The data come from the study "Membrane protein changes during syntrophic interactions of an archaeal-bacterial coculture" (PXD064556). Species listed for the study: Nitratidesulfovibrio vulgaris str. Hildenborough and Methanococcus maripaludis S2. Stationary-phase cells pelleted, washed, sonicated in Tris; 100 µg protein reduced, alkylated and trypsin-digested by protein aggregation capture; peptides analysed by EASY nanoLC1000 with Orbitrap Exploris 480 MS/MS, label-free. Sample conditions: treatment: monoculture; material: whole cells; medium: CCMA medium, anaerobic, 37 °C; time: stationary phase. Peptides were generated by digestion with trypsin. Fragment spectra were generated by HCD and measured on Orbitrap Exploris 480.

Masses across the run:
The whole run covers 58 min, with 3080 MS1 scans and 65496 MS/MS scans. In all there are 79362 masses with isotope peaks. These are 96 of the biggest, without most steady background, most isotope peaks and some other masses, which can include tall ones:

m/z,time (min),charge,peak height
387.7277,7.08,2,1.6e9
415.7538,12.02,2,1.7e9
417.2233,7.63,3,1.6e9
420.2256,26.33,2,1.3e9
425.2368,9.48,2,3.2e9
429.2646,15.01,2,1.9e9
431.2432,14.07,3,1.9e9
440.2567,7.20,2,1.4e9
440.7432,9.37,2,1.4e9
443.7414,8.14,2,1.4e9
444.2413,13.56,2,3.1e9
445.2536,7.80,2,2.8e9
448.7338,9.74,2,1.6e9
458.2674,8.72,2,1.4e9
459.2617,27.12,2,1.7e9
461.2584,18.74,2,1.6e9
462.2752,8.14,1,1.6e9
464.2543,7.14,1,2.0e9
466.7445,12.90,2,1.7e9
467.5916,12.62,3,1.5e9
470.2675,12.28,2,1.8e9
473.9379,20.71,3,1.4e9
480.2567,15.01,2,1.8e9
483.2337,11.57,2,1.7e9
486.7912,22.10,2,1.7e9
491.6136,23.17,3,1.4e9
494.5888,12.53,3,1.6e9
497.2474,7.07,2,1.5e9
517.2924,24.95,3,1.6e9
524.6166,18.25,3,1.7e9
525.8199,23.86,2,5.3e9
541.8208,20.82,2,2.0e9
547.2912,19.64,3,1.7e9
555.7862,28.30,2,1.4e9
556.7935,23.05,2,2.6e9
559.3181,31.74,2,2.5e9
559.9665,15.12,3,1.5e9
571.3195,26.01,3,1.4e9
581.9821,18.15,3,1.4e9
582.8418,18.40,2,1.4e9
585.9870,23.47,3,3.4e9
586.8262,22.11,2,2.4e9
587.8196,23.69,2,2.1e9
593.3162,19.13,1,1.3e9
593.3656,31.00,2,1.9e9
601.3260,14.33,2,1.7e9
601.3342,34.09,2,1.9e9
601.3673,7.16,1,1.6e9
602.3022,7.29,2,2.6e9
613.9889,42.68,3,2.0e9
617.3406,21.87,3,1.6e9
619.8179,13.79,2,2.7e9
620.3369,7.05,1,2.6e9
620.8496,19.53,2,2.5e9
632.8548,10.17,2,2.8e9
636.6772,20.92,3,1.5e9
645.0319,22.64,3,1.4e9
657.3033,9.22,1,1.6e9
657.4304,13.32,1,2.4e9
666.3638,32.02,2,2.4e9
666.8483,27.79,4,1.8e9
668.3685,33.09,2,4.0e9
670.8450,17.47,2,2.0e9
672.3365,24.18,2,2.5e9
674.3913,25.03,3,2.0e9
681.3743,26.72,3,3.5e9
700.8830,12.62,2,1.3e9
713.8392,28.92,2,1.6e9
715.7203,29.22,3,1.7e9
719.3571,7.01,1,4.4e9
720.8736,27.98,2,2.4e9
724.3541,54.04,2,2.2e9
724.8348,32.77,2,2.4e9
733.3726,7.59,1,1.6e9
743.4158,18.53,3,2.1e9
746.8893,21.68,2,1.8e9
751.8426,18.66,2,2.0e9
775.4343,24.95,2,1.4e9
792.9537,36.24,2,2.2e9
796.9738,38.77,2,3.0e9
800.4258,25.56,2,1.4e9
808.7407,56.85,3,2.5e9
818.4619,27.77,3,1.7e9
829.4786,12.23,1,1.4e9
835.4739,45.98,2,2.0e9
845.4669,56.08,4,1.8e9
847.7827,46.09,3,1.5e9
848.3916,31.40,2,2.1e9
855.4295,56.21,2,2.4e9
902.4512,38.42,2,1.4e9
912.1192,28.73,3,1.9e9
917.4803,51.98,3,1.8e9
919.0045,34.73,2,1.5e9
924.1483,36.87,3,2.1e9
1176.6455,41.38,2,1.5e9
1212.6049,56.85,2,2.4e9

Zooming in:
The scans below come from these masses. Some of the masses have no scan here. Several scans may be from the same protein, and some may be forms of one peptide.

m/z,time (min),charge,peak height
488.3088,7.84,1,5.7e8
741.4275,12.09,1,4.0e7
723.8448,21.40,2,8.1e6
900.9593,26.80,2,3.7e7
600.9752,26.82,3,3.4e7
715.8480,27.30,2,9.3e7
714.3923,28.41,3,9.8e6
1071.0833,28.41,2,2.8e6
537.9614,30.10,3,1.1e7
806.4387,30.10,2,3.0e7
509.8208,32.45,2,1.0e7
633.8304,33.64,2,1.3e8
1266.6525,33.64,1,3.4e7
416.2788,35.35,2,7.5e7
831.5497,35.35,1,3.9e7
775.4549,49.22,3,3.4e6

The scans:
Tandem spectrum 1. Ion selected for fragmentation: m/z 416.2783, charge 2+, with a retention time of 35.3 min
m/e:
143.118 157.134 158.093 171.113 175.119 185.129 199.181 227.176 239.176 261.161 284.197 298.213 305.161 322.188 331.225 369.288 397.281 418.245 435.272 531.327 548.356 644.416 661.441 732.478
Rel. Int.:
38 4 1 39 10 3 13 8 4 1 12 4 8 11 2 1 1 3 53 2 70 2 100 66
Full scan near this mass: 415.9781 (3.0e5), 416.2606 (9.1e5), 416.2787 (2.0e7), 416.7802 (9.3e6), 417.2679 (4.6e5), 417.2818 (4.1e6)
Matched peaks:
m/z 143.118: a2
m/z 157.134: internal AL-CO
m/z 158.093: y1-NH3
m/z 171.113: b2
m/z 175.119: y1
m/z 185.129: internal AL
m/z 199.181: internal LL-CO
m/z 227.176: internal LL
m/z 261.161: internal IF
m/z 284.197: b3
m/z 298.213: internal ALL
m/z 305.161: y2-NH3
m/z 322.188: y2
m/z 331.225: y5²⁺
m/z 369.288: a4
m/z 397.281: b4
m/z 418.245: y3-NH3
m/z 435.272: y3
m/z 531.327: y4-NH3
m/z 548.356: y4
m/z 644.416: y5-NH3
m/z 661.441: y5
m/z 732.478: y6
Proposed sequence: VALLIFR
Probability correct: 99%
Lower-ranked matches: n/a

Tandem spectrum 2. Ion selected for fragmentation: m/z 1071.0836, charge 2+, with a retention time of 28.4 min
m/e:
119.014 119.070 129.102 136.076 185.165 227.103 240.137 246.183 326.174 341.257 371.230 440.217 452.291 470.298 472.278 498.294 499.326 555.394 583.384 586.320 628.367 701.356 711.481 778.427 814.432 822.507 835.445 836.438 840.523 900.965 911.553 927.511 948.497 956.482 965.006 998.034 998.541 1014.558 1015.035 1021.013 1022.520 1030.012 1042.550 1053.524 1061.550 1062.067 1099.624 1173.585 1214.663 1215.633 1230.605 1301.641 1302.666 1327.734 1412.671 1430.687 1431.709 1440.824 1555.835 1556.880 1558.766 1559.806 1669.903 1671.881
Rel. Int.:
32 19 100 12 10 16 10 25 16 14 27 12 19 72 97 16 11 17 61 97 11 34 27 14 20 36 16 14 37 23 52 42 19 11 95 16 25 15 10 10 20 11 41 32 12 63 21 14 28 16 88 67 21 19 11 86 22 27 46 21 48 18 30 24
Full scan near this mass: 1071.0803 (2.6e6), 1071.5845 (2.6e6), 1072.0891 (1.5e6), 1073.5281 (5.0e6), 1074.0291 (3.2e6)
Matched peaks:
m/z 129.102: y1-H2O
m/z 185.165: a2
m/z 227.103: internal PE
m/z 246.183: y2
m/z 326.174: internal PEV
m/z 341.257: b3
m/z 371.230: internal KEL
m/z 440.217: internal IDNP
m/z 452.291: b4-H2O
m/z 470.298: b4
m/z 472.278: y4
m/z 499.326: internal KELK
m/z 583.384: b5
m/z 586.320: y5
m/z 701.356: y6
m/z 711.481: b6
m/z 778.427: b14²⁺
m/z 814.432: y7
m/z 822.507: b7-H2O
m/z 835.445: b15²⁺
m/z 836.438: y15²⁺
m/z 840.523: b7
m/z 900.965: y16²⁺
m/z 911.553: b8
m/z 927.511: y8
m/z 948.497: b17²⁺
m/z 956.482: y17-NH3²⁺
m/z 965.006: y17²⁺
m/z 998.034: b18²⁺
m/z 998.541: b18²⁺+i
m/z 1042.550: y9
m/z 1062.067: precursor-H2O²⁺
m/z 1099.624: b10
m/z 1173.585: y10
m/z 1214.663: b11
m/z 1230.605: y11
m/z 1301.641: y12
m/z 1327.734: b12
m/z 1412.671: y13-H2O
m/z 1430.687: y13
m/z 1440.824: b13
m/z 1555.835: b14
m/z 1558.766: y14
m/z 1669.903: b15
m/z 1671.881: y15
Proposed sequence: IVKELKEAGMDLIDNPEVK
Probability correct: 99%
Lower-ranked matches: n/a

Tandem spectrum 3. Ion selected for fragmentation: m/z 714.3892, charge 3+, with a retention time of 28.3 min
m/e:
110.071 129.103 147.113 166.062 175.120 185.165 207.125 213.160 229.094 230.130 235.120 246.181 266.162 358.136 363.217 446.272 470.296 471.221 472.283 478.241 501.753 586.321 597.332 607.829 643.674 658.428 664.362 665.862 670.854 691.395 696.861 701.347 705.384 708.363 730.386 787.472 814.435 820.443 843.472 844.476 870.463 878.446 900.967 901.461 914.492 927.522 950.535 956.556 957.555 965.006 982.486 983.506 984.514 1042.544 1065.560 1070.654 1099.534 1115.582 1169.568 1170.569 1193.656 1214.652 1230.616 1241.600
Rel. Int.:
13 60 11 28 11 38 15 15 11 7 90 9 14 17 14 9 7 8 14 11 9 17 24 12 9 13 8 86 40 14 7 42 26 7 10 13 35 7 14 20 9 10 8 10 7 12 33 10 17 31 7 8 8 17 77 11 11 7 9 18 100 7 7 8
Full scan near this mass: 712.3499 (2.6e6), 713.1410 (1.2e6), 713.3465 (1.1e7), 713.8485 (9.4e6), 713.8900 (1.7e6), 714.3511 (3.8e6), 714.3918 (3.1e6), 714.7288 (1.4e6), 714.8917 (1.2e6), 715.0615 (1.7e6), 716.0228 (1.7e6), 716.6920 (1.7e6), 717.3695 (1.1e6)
The same neutral mass as scan 2, at another charge and at about the same time. Shared peaks include that scan's y5, y6, y7, y8, y9, y11, y16²⁺ and y17²⁺.
Matched peaks:
m/z 129.103: y1-H2O
m/z 147.113: y1
m/z 185.165: a2
m/z 213.160: b2
m/z 246.181: y2
m/z 470.296: b4
m/z 472.283: y4
m/z 586.321: y5
m/z 607.829: b11²⁺
m/z 643.674: y17³⁺
m/z 664.362: b12²⁺
m/z 701.347: y6
m/z 814.435: y7
m/z 900.967: y16²⁺
m/z 927.522: y8
m/z 965.006: y17²⁺
m/z 1042.544: y9
m/z 1214.652: b11
m/z 1230.616: y11
Proposed sequence: IVKELKEAGMDLIDNPEVK
Probability correct: 99%
Lower-ranked matches: n/a
Probably co-isolated: NNELILNDNVIR [z=2] - y1 175.120, b2 229.094, b3 358.136, b4 471.221, y6 730.386, y7 843.472, y8 956.556

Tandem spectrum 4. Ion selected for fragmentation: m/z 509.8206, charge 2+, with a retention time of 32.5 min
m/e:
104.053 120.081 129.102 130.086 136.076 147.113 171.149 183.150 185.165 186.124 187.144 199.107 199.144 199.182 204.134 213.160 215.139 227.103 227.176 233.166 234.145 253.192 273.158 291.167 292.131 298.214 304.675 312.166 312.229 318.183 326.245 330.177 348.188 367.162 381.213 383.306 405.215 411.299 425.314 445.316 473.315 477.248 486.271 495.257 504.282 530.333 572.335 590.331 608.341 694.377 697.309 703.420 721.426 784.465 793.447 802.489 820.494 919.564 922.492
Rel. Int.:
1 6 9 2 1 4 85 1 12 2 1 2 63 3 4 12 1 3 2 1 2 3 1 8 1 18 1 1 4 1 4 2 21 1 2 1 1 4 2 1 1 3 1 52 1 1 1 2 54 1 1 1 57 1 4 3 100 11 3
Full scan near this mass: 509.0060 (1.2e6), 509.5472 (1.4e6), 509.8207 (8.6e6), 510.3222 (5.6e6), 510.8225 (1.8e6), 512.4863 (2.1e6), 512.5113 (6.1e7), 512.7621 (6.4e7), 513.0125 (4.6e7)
Matched peaks:
m/z 120.081: imm(F)
m/z 129.102: y1-H2O
m/z 130.086: y1-NH3
m/z 147.113: y1
m/z 171.149: a2
m/z 185.165: internal VL-CO
m/z 186.124: y2-H2O
m/z 199.144: b2
m/z 199.182: internal LI-CO
m/z 204.134: y2
m/z 213.160: internal VL
m/z 227.176: internal LI
m/z 273.158: y3-H2O
m/z 291.167: y3
m/z 292.131: internal FGS
m/z 298.214: b3
m/z 304.675: y6²⁺
m/z 312.229: internal VVL
m/z 318.183: internal IFG
m/z 326.245: internal VLI
m/z 330.177: y4-H2O
m/z 348.188: y4
m/z 383.306: a4
m/z 405.215: internal IFGS
m/z 411.299: b4
m/z 425.314: internal VVLI
m/z 473.315: internal VLIF
m/z 477.248: y5-H2O
m/z 495.257: y5
m/z 590.331: y6-H2O
m/z 608.341: y6
m/z 703.420: y7-H2O
m/z 721.426: y7
m/z 802.489: y8-H2O
m/z 820.494: y8
m/z 919.564: y9
Proposed sequence: VVVLIFGSGK
Probability correct: 99%
Lower-ranked matches: n/a

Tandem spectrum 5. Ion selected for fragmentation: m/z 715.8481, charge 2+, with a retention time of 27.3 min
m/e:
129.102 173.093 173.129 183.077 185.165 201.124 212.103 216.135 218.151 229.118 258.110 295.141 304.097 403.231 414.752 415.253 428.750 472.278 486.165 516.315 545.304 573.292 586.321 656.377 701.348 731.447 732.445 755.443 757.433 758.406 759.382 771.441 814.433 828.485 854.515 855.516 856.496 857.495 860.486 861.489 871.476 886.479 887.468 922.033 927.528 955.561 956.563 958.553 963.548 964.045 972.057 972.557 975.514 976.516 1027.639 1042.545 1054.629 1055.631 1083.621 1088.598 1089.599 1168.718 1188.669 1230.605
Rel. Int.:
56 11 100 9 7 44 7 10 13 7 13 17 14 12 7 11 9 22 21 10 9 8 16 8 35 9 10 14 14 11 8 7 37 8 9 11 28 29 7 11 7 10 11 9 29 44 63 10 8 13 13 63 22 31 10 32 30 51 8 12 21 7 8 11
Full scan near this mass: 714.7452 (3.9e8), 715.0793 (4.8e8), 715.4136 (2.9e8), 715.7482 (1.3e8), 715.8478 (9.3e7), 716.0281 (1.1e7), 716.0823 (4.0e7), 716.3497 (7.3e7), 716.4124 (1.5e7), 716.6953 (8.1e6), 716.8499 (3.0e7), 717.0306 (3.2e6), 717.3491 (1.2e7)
Relative to scan 3, this peptide measures about 710.46 Da lighter. The peaks in common include scan 3's y4, y5, y6, y7, y9 and y11.
Matched peaks:
m/z 129.102: y1-H2O
m/z 173.093: a2
m/z 183.077: b2-H2O
m/z 258.110: b3
m/z 472.278: y4
m/z 486.165: b5-H2O
m/z 586.321: y5
m/z 701.348: y6
m/z 814.433: y7
m/z 1042.545: y9
m/z 1230.605: y11
Proposed sequence: EAGMDLIDNPEVK
Probability correct: 99%
Lower-ranked matches: n/a
Probably co-isolated: TVTAIRDVVVIDESKINAKA [z=3] - b2 201.124, y2 218.151, y4 403.231, y5 516.315, y7 731.447, b8 856.496, y8 860.486, b9 955.561, y9 975.514, b10 1054.629, y10 1088.598

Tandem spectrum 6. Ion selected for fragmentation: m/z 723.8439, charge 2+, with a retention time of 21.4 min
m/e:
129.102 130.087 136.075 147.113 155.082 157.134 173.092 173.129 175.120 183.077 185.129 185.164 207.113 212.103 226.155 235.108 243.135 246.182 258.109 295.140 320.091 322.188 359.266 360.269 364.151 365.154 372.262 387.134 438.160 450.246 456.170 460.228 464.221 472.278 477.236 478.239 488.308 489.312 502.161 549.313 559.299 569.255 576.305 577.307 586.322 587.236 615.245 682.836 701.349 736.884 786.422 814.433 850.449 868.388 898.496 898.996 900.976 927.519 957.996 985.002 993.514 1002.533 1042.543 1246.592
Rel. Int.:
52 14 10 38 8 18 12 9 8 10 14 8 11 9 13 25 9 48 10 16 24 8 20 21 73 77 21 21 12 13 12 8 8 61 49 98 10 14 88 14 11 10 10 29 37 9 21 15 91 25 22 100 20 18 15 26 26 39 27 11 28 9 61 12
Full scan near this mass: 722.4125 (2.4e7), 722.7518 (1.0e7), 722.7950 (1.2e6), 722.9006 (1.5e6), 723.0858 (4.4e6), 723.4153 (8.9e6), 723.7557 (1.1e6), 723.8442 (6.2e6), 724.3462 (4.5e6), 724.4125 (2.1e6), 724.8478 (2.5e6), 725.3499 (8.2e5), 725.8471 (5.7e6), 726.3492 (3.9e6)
Relative to scan 5, this peptide measures about 15.99 Da heavier. The peaks in common include scan 5's b3, y4, y5, y6, y7 and y9. Moved by the same mass: scan 5's y11 to 1246.592.
Matched peaks:
m/z 129.102: y1-H2O
m/z 130.087: y1-NH3
m/z 147.113: y1
m/z 173.092: a2
m/z 183.077: b2-H2O
m/z 246.182: y2
m/z 258.109: b3
m/z 320.091: internal GM[Oxidation]D
m/z 387.134: b4-H2O
m/z 472.278: y4
m/z 502.161: b5-H2O
m/z 569.255: b6-CH4SO
m/z 586.322: y5
m/z 615.245: b6-H2O
m/z 701.349: y6
m/z 814.433: y7
m/z 927.519: y8
m/z 1042.543: y9
m/z 1246.592: y11
Proposed sequence: EAGM[Oxidation]DLIDNPEVK
Probability correct: 99%
Lower-ranked matches: n/a

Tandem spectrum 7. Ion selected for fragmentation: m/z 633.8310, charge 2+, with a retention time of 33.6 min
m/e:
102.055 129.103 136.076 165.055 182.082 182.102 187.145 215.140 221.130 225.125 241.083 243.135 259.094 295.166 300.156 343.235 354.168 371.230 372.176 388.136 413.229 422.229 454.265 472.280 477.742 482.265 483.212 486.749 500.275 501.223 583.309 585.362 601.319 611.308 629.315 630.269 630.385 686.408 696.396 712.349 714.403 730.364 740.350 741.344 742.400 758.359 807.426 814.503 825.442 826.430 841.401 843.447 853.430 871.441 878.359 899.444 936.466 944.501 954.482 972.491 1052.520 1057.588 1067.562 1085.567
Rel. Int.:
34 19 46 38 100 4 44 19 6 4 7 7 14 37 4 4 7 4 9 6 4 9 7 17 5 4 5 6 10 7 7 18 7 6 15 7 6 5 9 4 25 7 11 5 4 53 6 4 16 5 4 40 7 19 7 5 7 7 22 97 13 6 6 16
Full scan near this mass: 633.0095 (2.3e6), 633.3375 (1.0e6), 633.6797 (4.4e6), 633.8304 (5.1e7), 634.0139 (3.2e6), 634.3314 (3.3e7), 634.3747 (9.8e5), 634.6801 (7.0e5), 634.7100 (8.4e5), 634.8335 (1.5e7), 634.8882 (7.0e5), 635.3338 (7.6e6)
Matched peaks:
m/z 102.055: imm(E)
m/z 136.076: imm(Y)
m/z 182.082: y1
m/z 187.145: a2
m/z 215.140: b2
m/z 225.125: internal EL-H2O
m/z 241.083: internal EE-H2O
m/z 243.135: internal EL
m/z 259.094: internal EE
m/z 295.166: y2
m/z 343.235: b3
m/z 354.168: internal ELE-H2O
m/z 371.230: internal LKE
m/z 372.176: internal ELE
m/z 388.136: internal EEE
m/z 422.229: b7²⁺
m/z 454.265: b4-H2O
m/z 472.280: b4
m/z 477.742: b8-H2O²⁺
m/z 486.749: b8²⁺
m/z 500.275: internal KELE
m/z 501.223: internal ELEE
m/z 583.309: y9²⁺
m/z 585.362: b5
m/z 686.408: a6
m/z 696.396: b6-H2O
m/z 714.403: b6
m/z 825.442: b7-H2O
m/z 826.430: b7-NH3
m/z 843.447: b7
m/z 944.501: a8
m/z 954.482: b8-H2O
m/z 972.491: b8
m/z 1052.520: y8
m/z 1067.562: b9-H2O
m/z 1085.567: b9
Proposed sequence: TLKELEEELY
Probability correct: 99%
Lower-ranked matches: n/a

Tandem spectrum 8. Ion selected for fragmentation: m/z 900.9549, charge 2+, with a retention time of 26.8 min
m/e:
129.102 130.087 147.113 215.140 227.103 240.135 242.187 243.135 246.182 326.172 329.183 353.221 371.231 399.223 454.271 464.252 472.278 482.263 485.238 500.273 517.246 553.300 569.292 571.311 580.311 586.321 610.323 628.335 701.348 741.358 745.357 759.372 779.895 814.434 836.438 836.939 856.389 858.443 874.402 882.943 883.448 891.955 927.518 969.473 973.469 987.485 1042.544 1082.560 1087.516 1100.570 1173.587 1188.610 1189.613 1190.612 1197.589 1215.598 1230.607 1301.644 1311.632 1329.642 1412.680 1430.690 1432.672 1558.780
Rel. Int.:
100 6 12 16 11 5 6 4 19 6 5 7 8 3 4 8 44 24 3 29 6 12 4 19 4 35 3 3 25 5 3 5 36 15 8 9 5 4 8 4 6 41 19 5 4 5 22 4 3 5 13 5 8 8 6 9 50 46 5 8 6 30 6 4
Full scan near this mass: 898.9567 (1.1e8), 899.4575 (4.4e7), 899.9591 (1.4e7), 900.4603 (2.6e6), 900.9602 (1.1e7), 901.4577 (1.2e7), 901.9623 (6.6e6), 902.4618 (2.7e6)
Compared with scan 3, this peptide measures about 340.25 Da lighter. Shared peaks include that scan's y2, y4, y5, y6, y7, y8, y9 and y11. Moved by the same mass: that scan's b11 to 874.402 (b8 here).
Matched peaks:
m/z 129.102: y1-H2O
m/z 130.087: y1-NH3
m/z 147.113: y1
m/z 215.140: a2
m/z 227.103: internal PE
m/z 242.187: internal LK
m/z 243.135: b2
m/z 246.182: y2
m/z 326.172: internal PEV
m/z 329.183: internal KEA
m/z 353.221: b3-H2O
m/z 371.231: b3
m/z 454.271: y4-H2O
m/z 472.278: y4
m/z 482.263: b4-H2O
m/z 485.238: b9-H2O²⁺
m/z 500.273: b4
m/z 553.300: b5-H2O
m/z 569.292: y5-NH3
m/z 571.311: b5
m/z 586.321: y5
m/z 610.323: b6-H2O
m/z 628.335: b6
m/z 701.348: y6
m/z 741.358: b7-H2O
m/z 759.372: b7
m/z 779.895: y14²⁺
m/z 814.434: y7
m/z 836.438: y15²⁺
m/z 836.939: y15²⁺+i
m/z 856.389: b8-H2O
m/z 874.402: b8
m/z 891.955: precursor-H2O²⁺
m/z 927.518: y8
m/z 969.473: b9-H2O
m/z 987.485: b9
m/z 1042.544: y9
m/z 1082.560: b10-H2O
m/z 1100.570: b10
m/z 1173.587: y10
m/z 1197.589: b11-H2O
m/z 1215.598: b11
m/z 1230.607: y11
m/z 1301.644: y12
m/z 1311.632: b12-H2O
m/z 1329.642: b12
m/z 1412.680: y13-H2O
m/z 1430.690: y13
m/z 1558.780: y14
Proposed sequence: ELKEAGMDLIDNPEVK
Probability correct: 99%
Lower-ranked matches: n/a

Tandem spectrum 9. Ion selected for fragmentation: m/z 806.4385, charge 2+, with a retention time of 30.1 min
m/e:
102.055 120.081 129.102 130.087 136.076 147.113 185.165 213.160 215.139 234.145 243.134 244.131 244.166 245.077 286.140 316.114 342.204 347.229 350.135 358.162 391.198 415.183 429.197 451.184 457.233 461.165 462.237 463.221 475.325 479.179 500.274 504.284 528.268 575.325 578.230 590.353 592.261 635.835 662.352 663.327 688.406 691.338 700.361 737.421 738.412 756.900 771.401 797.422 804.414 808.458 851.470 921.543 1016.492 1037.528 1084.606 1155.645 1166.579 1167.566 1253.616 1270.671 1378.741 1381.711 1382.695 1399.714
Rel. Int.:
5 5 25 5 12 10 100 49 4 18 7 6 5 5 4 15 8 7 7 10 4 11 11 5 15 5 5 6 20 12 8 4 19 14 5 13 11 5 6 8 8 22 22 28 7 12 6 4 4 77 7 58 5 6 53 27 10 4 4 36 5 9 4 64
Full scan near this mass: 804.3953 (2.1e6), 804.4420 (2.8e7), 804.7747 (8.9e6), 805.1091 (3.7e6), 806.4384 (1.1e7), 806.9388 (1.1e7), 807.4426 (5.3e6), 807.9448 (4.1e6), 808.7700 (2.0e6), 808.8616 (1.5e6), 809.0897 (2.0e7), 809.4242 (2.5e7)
Matched peaks:
m/z 102.055: imm(E)
m/z 120.081: imm(F)
m/z 129.102: y1-H2O
m/z 130.087: y1-NH3
m/z 136.076: imm(Y)
m/z 147.113: y1
m/z 185.165: a2
m/z 213.160: b2
m/z 215.139: internal IE-CO
m/z 234.145: y2
m/z 243.134: internal IE
m/z 244.131: internal DK
m/z 245.077: internal ED
m/z 316.114: internal EDA
m/z 342.204: b3
m/z 347.229: y3
m/z 350.135: internal DAY
m/z 358.162: internal IED
m/z 391.198: internal FDK
m/z 429.197: internal IEDA
m/z 457.233: b4
m/z 462.237: internal AFDK
m/z 463.221: internal DAYI
m/z 475.325: y4
m/z 479.179: internal EDAY
m/z 500.274: a5
m/z 504.284: internal FDKI
m/z 528.268: b5
m/z 590.353: y5
m/z 635.835: y11²⁺
m/z 691.338: b6
m/z 700.361: y12²⁺
m/z 737.421: y6
m/z 756.900: y13²⁺
m/z 804.414: b7
m/z 808.458: y7
m/z 921.543: y8
m/z 1084.606: y9
m/z 1155.645: y10
m/z 1270.671: y11
m/z 1378.741: b12
m/z 1381.711: y12-H2O
m/z 1382.695: y12-NH3
m/z 1399.714: y12
Proposed sequence: VIEDAYIAFDKISK
Probability correct: 99%
Lower-ranked matches: n/a

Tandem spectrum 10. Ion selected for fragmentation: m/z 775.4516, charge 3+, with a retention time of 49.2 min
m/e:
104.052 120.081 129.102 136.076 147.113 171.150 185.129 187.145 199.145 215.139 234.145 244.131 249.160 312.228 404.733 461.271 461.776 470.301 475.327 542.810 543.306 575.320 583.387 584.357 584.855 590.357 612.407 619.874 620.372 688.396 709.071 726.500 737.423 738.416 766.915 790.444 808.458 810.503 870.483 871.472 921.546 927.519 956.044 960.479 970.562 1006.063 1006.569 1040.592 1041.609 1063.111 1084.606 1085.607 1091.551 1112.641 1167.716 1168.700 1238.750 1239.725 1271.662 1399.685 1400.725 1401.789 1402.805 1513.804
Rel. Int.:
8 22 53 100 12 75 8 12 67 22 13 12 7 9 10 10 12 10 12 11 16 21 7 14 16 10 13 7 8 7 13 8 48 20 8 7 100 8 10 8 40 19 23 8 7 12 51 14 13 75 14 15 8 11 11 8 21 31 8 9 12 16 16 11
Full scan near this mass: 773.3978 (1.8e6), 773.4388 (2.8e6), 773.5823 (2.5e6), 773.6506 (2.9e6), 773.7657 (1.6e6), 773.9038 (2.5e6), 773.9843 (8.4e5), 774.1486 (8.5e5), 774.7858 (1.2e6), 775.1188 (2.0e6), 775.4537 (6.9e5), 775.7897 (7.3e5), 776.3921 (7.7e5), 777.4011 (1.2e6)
Matched peaks:
m/z 120.081: imm(F)
m/z 129.102: y1-H2O
m/z 136.076: imm(Y)
m/z 147.113: y1
m/z 171.150: a2
m/z 185.129: internal IA
m/z 187.145: internal IT-CO
m/z 199.145: b2
m/z 215.139: internal IT
m/z 234.145: y2
m/z 244.131: internal DK
m/z 312.228: b3
m/z 404.733: y7²⁺
m/z 461.271: y8²⁺
m/z 461.776: y8²⁺+i
m/z 470.301: b5
m/z 475.327: y4
m/z 542.810: y9²⁺
m/z 583.387: b6
m/z 584.357: b11²⁺
m/z 584.855: b11²⁺+i
m/z 590.357: y5
m/z 619.874: b12²⁺
m/z 620.372: b12²⁺+i
m/z 737.423: y6
m/z 790.444: y7-H2O
m/z 808.458: y7
m/z 870.483: y15²⁺
m/z 921.546: y8
m/z 1006.063: y18²⁺
m/z 1006.569: y18²⁺+i
m/z 1084.606: y9
m/z 1085.607: y9+i
m/z 1167.716: b11
m/z 1238.750: b12
m/z 1401.789: b13
Proposed sequence: VVITGLKVIEDAYIAFDKISK as its M+2 isotope
Probability correct: 99%
Lower-ranked matches: n/a

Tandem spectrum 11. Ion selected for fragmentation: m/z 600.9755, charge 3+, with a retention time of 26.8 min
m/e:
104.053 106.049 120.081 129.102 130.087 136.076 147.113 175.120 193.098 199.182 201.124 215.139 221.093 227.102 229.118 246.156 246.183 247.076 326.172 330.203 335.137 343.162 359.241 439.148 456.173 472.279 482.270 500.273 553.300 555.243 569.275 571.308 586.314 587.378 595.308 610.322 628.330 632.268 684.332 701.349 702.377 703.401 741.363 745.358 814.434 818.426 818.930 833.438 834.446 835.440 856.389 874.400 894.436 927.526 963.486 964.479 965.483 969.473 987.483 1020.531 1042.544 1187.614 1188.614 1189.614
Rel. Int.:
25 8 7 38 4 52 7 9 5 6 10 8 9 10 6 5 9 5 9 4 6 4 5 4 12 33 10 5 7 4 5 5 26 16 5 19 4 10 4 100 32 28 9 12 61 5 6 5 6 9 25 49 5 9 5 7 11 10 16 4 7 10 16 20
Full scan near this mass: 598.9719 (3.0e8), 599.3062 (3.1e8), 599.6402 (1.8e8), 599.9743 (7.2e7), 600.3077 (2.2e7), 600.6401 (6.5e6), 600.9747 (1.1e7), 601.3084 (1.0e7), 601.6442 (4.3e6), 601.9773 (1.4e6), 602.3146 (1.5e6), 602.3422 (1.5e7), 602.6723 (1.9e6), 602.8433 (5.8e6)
Same neutral mass as scan 8, in a different charge state and at about the same time. Shared peaks include scan 8's y1, y2, y4, y5, y6, y7, y8 and y9.
Matched peaks:
m/z 104.053: imm(M)
m/z 129.102: y1-H2O
m/z 130.087: y1-NH3
m/z 147.113: y1
m/z 201.124: internal DL-CO
m/z 215.139: a2
m/z 227.102: internal PE
m/z 229.118: internal DL
m/z 246.183: y2
m/z 247.076: internal MD
m/z 326.172: internal PEV
m/z 343.162: internal IDN
m/z 456.173: internal DNPE
m/z 472.279: y4
m/z 500.273: b4
m/z 553.300: b5-H2O
m/z 571.308: b5
m/z 586.314: y5
m/z 595.308: precursor-NH3³⁺
m/z 610.322: b6-H2O
m/z 628.330: b6
m/z 701.349: y6
m/z 741.363: b7-H2O
m/z 814.434: y7
m/z 856.389: b8-H2O
m/z 874.400: b8
m/z 927.526: y8
m/z 969.473: b9-H2O
m/z 987.483: b9
m/z 1042.544: y9
Proposed sequence: ELKEAGMDLIDNPEVK
Probability correct: 99%
Lower-ranked matches: n/a

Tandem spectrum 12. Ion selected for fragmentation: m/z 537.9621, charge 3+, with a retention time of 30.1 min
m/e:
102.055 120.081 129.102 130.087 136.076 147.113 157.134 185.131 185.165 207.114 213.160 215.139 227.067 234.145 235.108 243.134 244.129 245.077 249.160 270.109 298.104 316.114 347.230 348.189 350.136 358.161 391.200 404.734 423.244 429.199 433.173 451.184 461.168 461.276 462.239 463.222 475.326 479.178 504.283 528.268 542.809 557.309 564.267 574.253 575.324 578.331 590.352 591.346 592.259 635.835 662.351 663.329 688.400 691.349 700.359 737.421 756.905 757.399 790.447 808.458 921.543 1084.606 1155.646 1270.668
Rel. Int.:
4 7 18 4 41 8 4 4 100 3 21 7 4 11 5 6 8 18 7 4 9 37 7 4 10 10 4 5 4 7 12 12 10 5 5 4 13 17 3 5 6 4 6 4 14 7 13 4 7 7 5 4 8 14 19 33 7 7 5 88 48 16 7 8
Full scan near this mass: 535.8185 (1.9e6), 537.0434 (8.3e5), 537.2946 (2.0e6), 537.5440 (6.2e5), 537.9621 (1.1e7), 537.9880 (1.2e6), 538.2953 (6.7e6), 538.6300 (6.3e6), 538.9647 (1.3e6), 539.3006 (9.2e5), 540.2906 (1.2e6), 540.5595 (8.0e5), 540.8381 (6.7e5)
Same neutral mass as scan 9, at another charge and at about the same time. The peaks in common include that scan's y7, y8, y9, y10, y11, y11²⁺, y12²⁺ and y13²⁺.
Matched peaks:
m/z 102.055: imm(E)
m/z 120.081: imm(F)
m/z 129.102: y1-H2O
m/z 130.087: y1-NH3
m/z 136.076: imm(Y)
m/z 147.113: y1
m/z 157.134: internal IA-CO
m/z 185.131: internal IA
m/z 185.165: a2
m/z 207.114: internal AY-CO
m/z 213.160: b2
m/z 215.139: internal IE-CO
m/z 227.067: internal ED-H2O
m/z 234.145: y2
m/z 235.108: internal AY
m/z 243.134: internal IE
m/z 244.129: internal DK
m/z 245.077: internal ED
m/z 298.104: internal EDA-H2O
m/z 316.114: internal EDA
m/z 347.230: y3
m/z 350.136: internal DAY
m/z 358.161: internal IED
m/z 391.200: internal FDK
m/z 404.734: y7²⁺
m/z 429.199: internal IEDA
m/z 461.276: y8²⁺
m/z 462.239: internal AFDK
m/z 463.222: internal DAYI
m/z 475.326: y4
m/z 479.178: internal EDAY
m/z 504.283: internal FDKI
m/z 528.268: b5
m/z 542.809: y9²⁺
m/z 578.331: y10²⁺
m/z 590.352: y5
m/z 635.835: y11²⁺
m/z 691.349: y12-H2O²⁺
m/z 700.359: y12²⁺
m/z 737.421: y6
m/z 756.905: y13²⁺
m/z 790.447: y7-H2O
m/z 808.458: y7
m/z 921.543: y8
m/z 1084.606: y9
m/z 1155.646: y10
m/z 1270.668: y11
Proposed sequence: VIEDAYIAFDKISK
Probability correct: 99%
Lower-ranked matches: n/a

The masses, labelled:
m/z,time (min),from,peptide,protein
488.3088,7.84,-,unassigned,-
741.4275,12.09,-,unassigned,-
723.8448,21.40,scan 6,EAGM[Oxidation]DLIDNPEVK,tbp
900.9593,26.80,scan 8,ELKEAGMDLIDNPEVK,tbp
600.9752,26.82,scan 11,ELKEAGMDLIDNPEVK,tbp
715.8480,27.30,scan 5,EAGMDLIDNPEVK,tbp
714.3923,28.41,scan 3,IVKELKEAGMDLIDNPEVK,tbp
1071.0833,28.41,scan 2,IVKELKEAGMDLIDNPEVK,tbp
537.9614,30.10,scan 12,VIEDAYIAFDKISK,tbp
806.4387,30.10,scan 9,VIEDAYIAFDKISK,tbp
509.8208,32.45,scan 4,VVVLIFGSGK,tbp
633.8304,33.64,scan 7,TLKELEEELY,tbp
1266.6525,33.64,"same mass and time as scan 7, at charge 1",TLKELEEELY,tbp
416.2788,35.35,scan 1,VALLIFR,tbp
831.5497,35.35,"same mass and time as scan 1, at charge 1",VALLIFR,tbp
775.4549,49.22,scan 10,VVITGLKVIEDAYIAFDKISK as its M+2 isotope,tbp

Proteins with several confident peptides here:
- Scans 1, 2, 3, 4, 5, 6, 7, 8, 9, 10, 11 and 12: 8 peptides of TATA-box-binding protein (tbp, Q6M0L3). These scans cover residues 51-57, 79-97 and 141-181 of its 181 residues.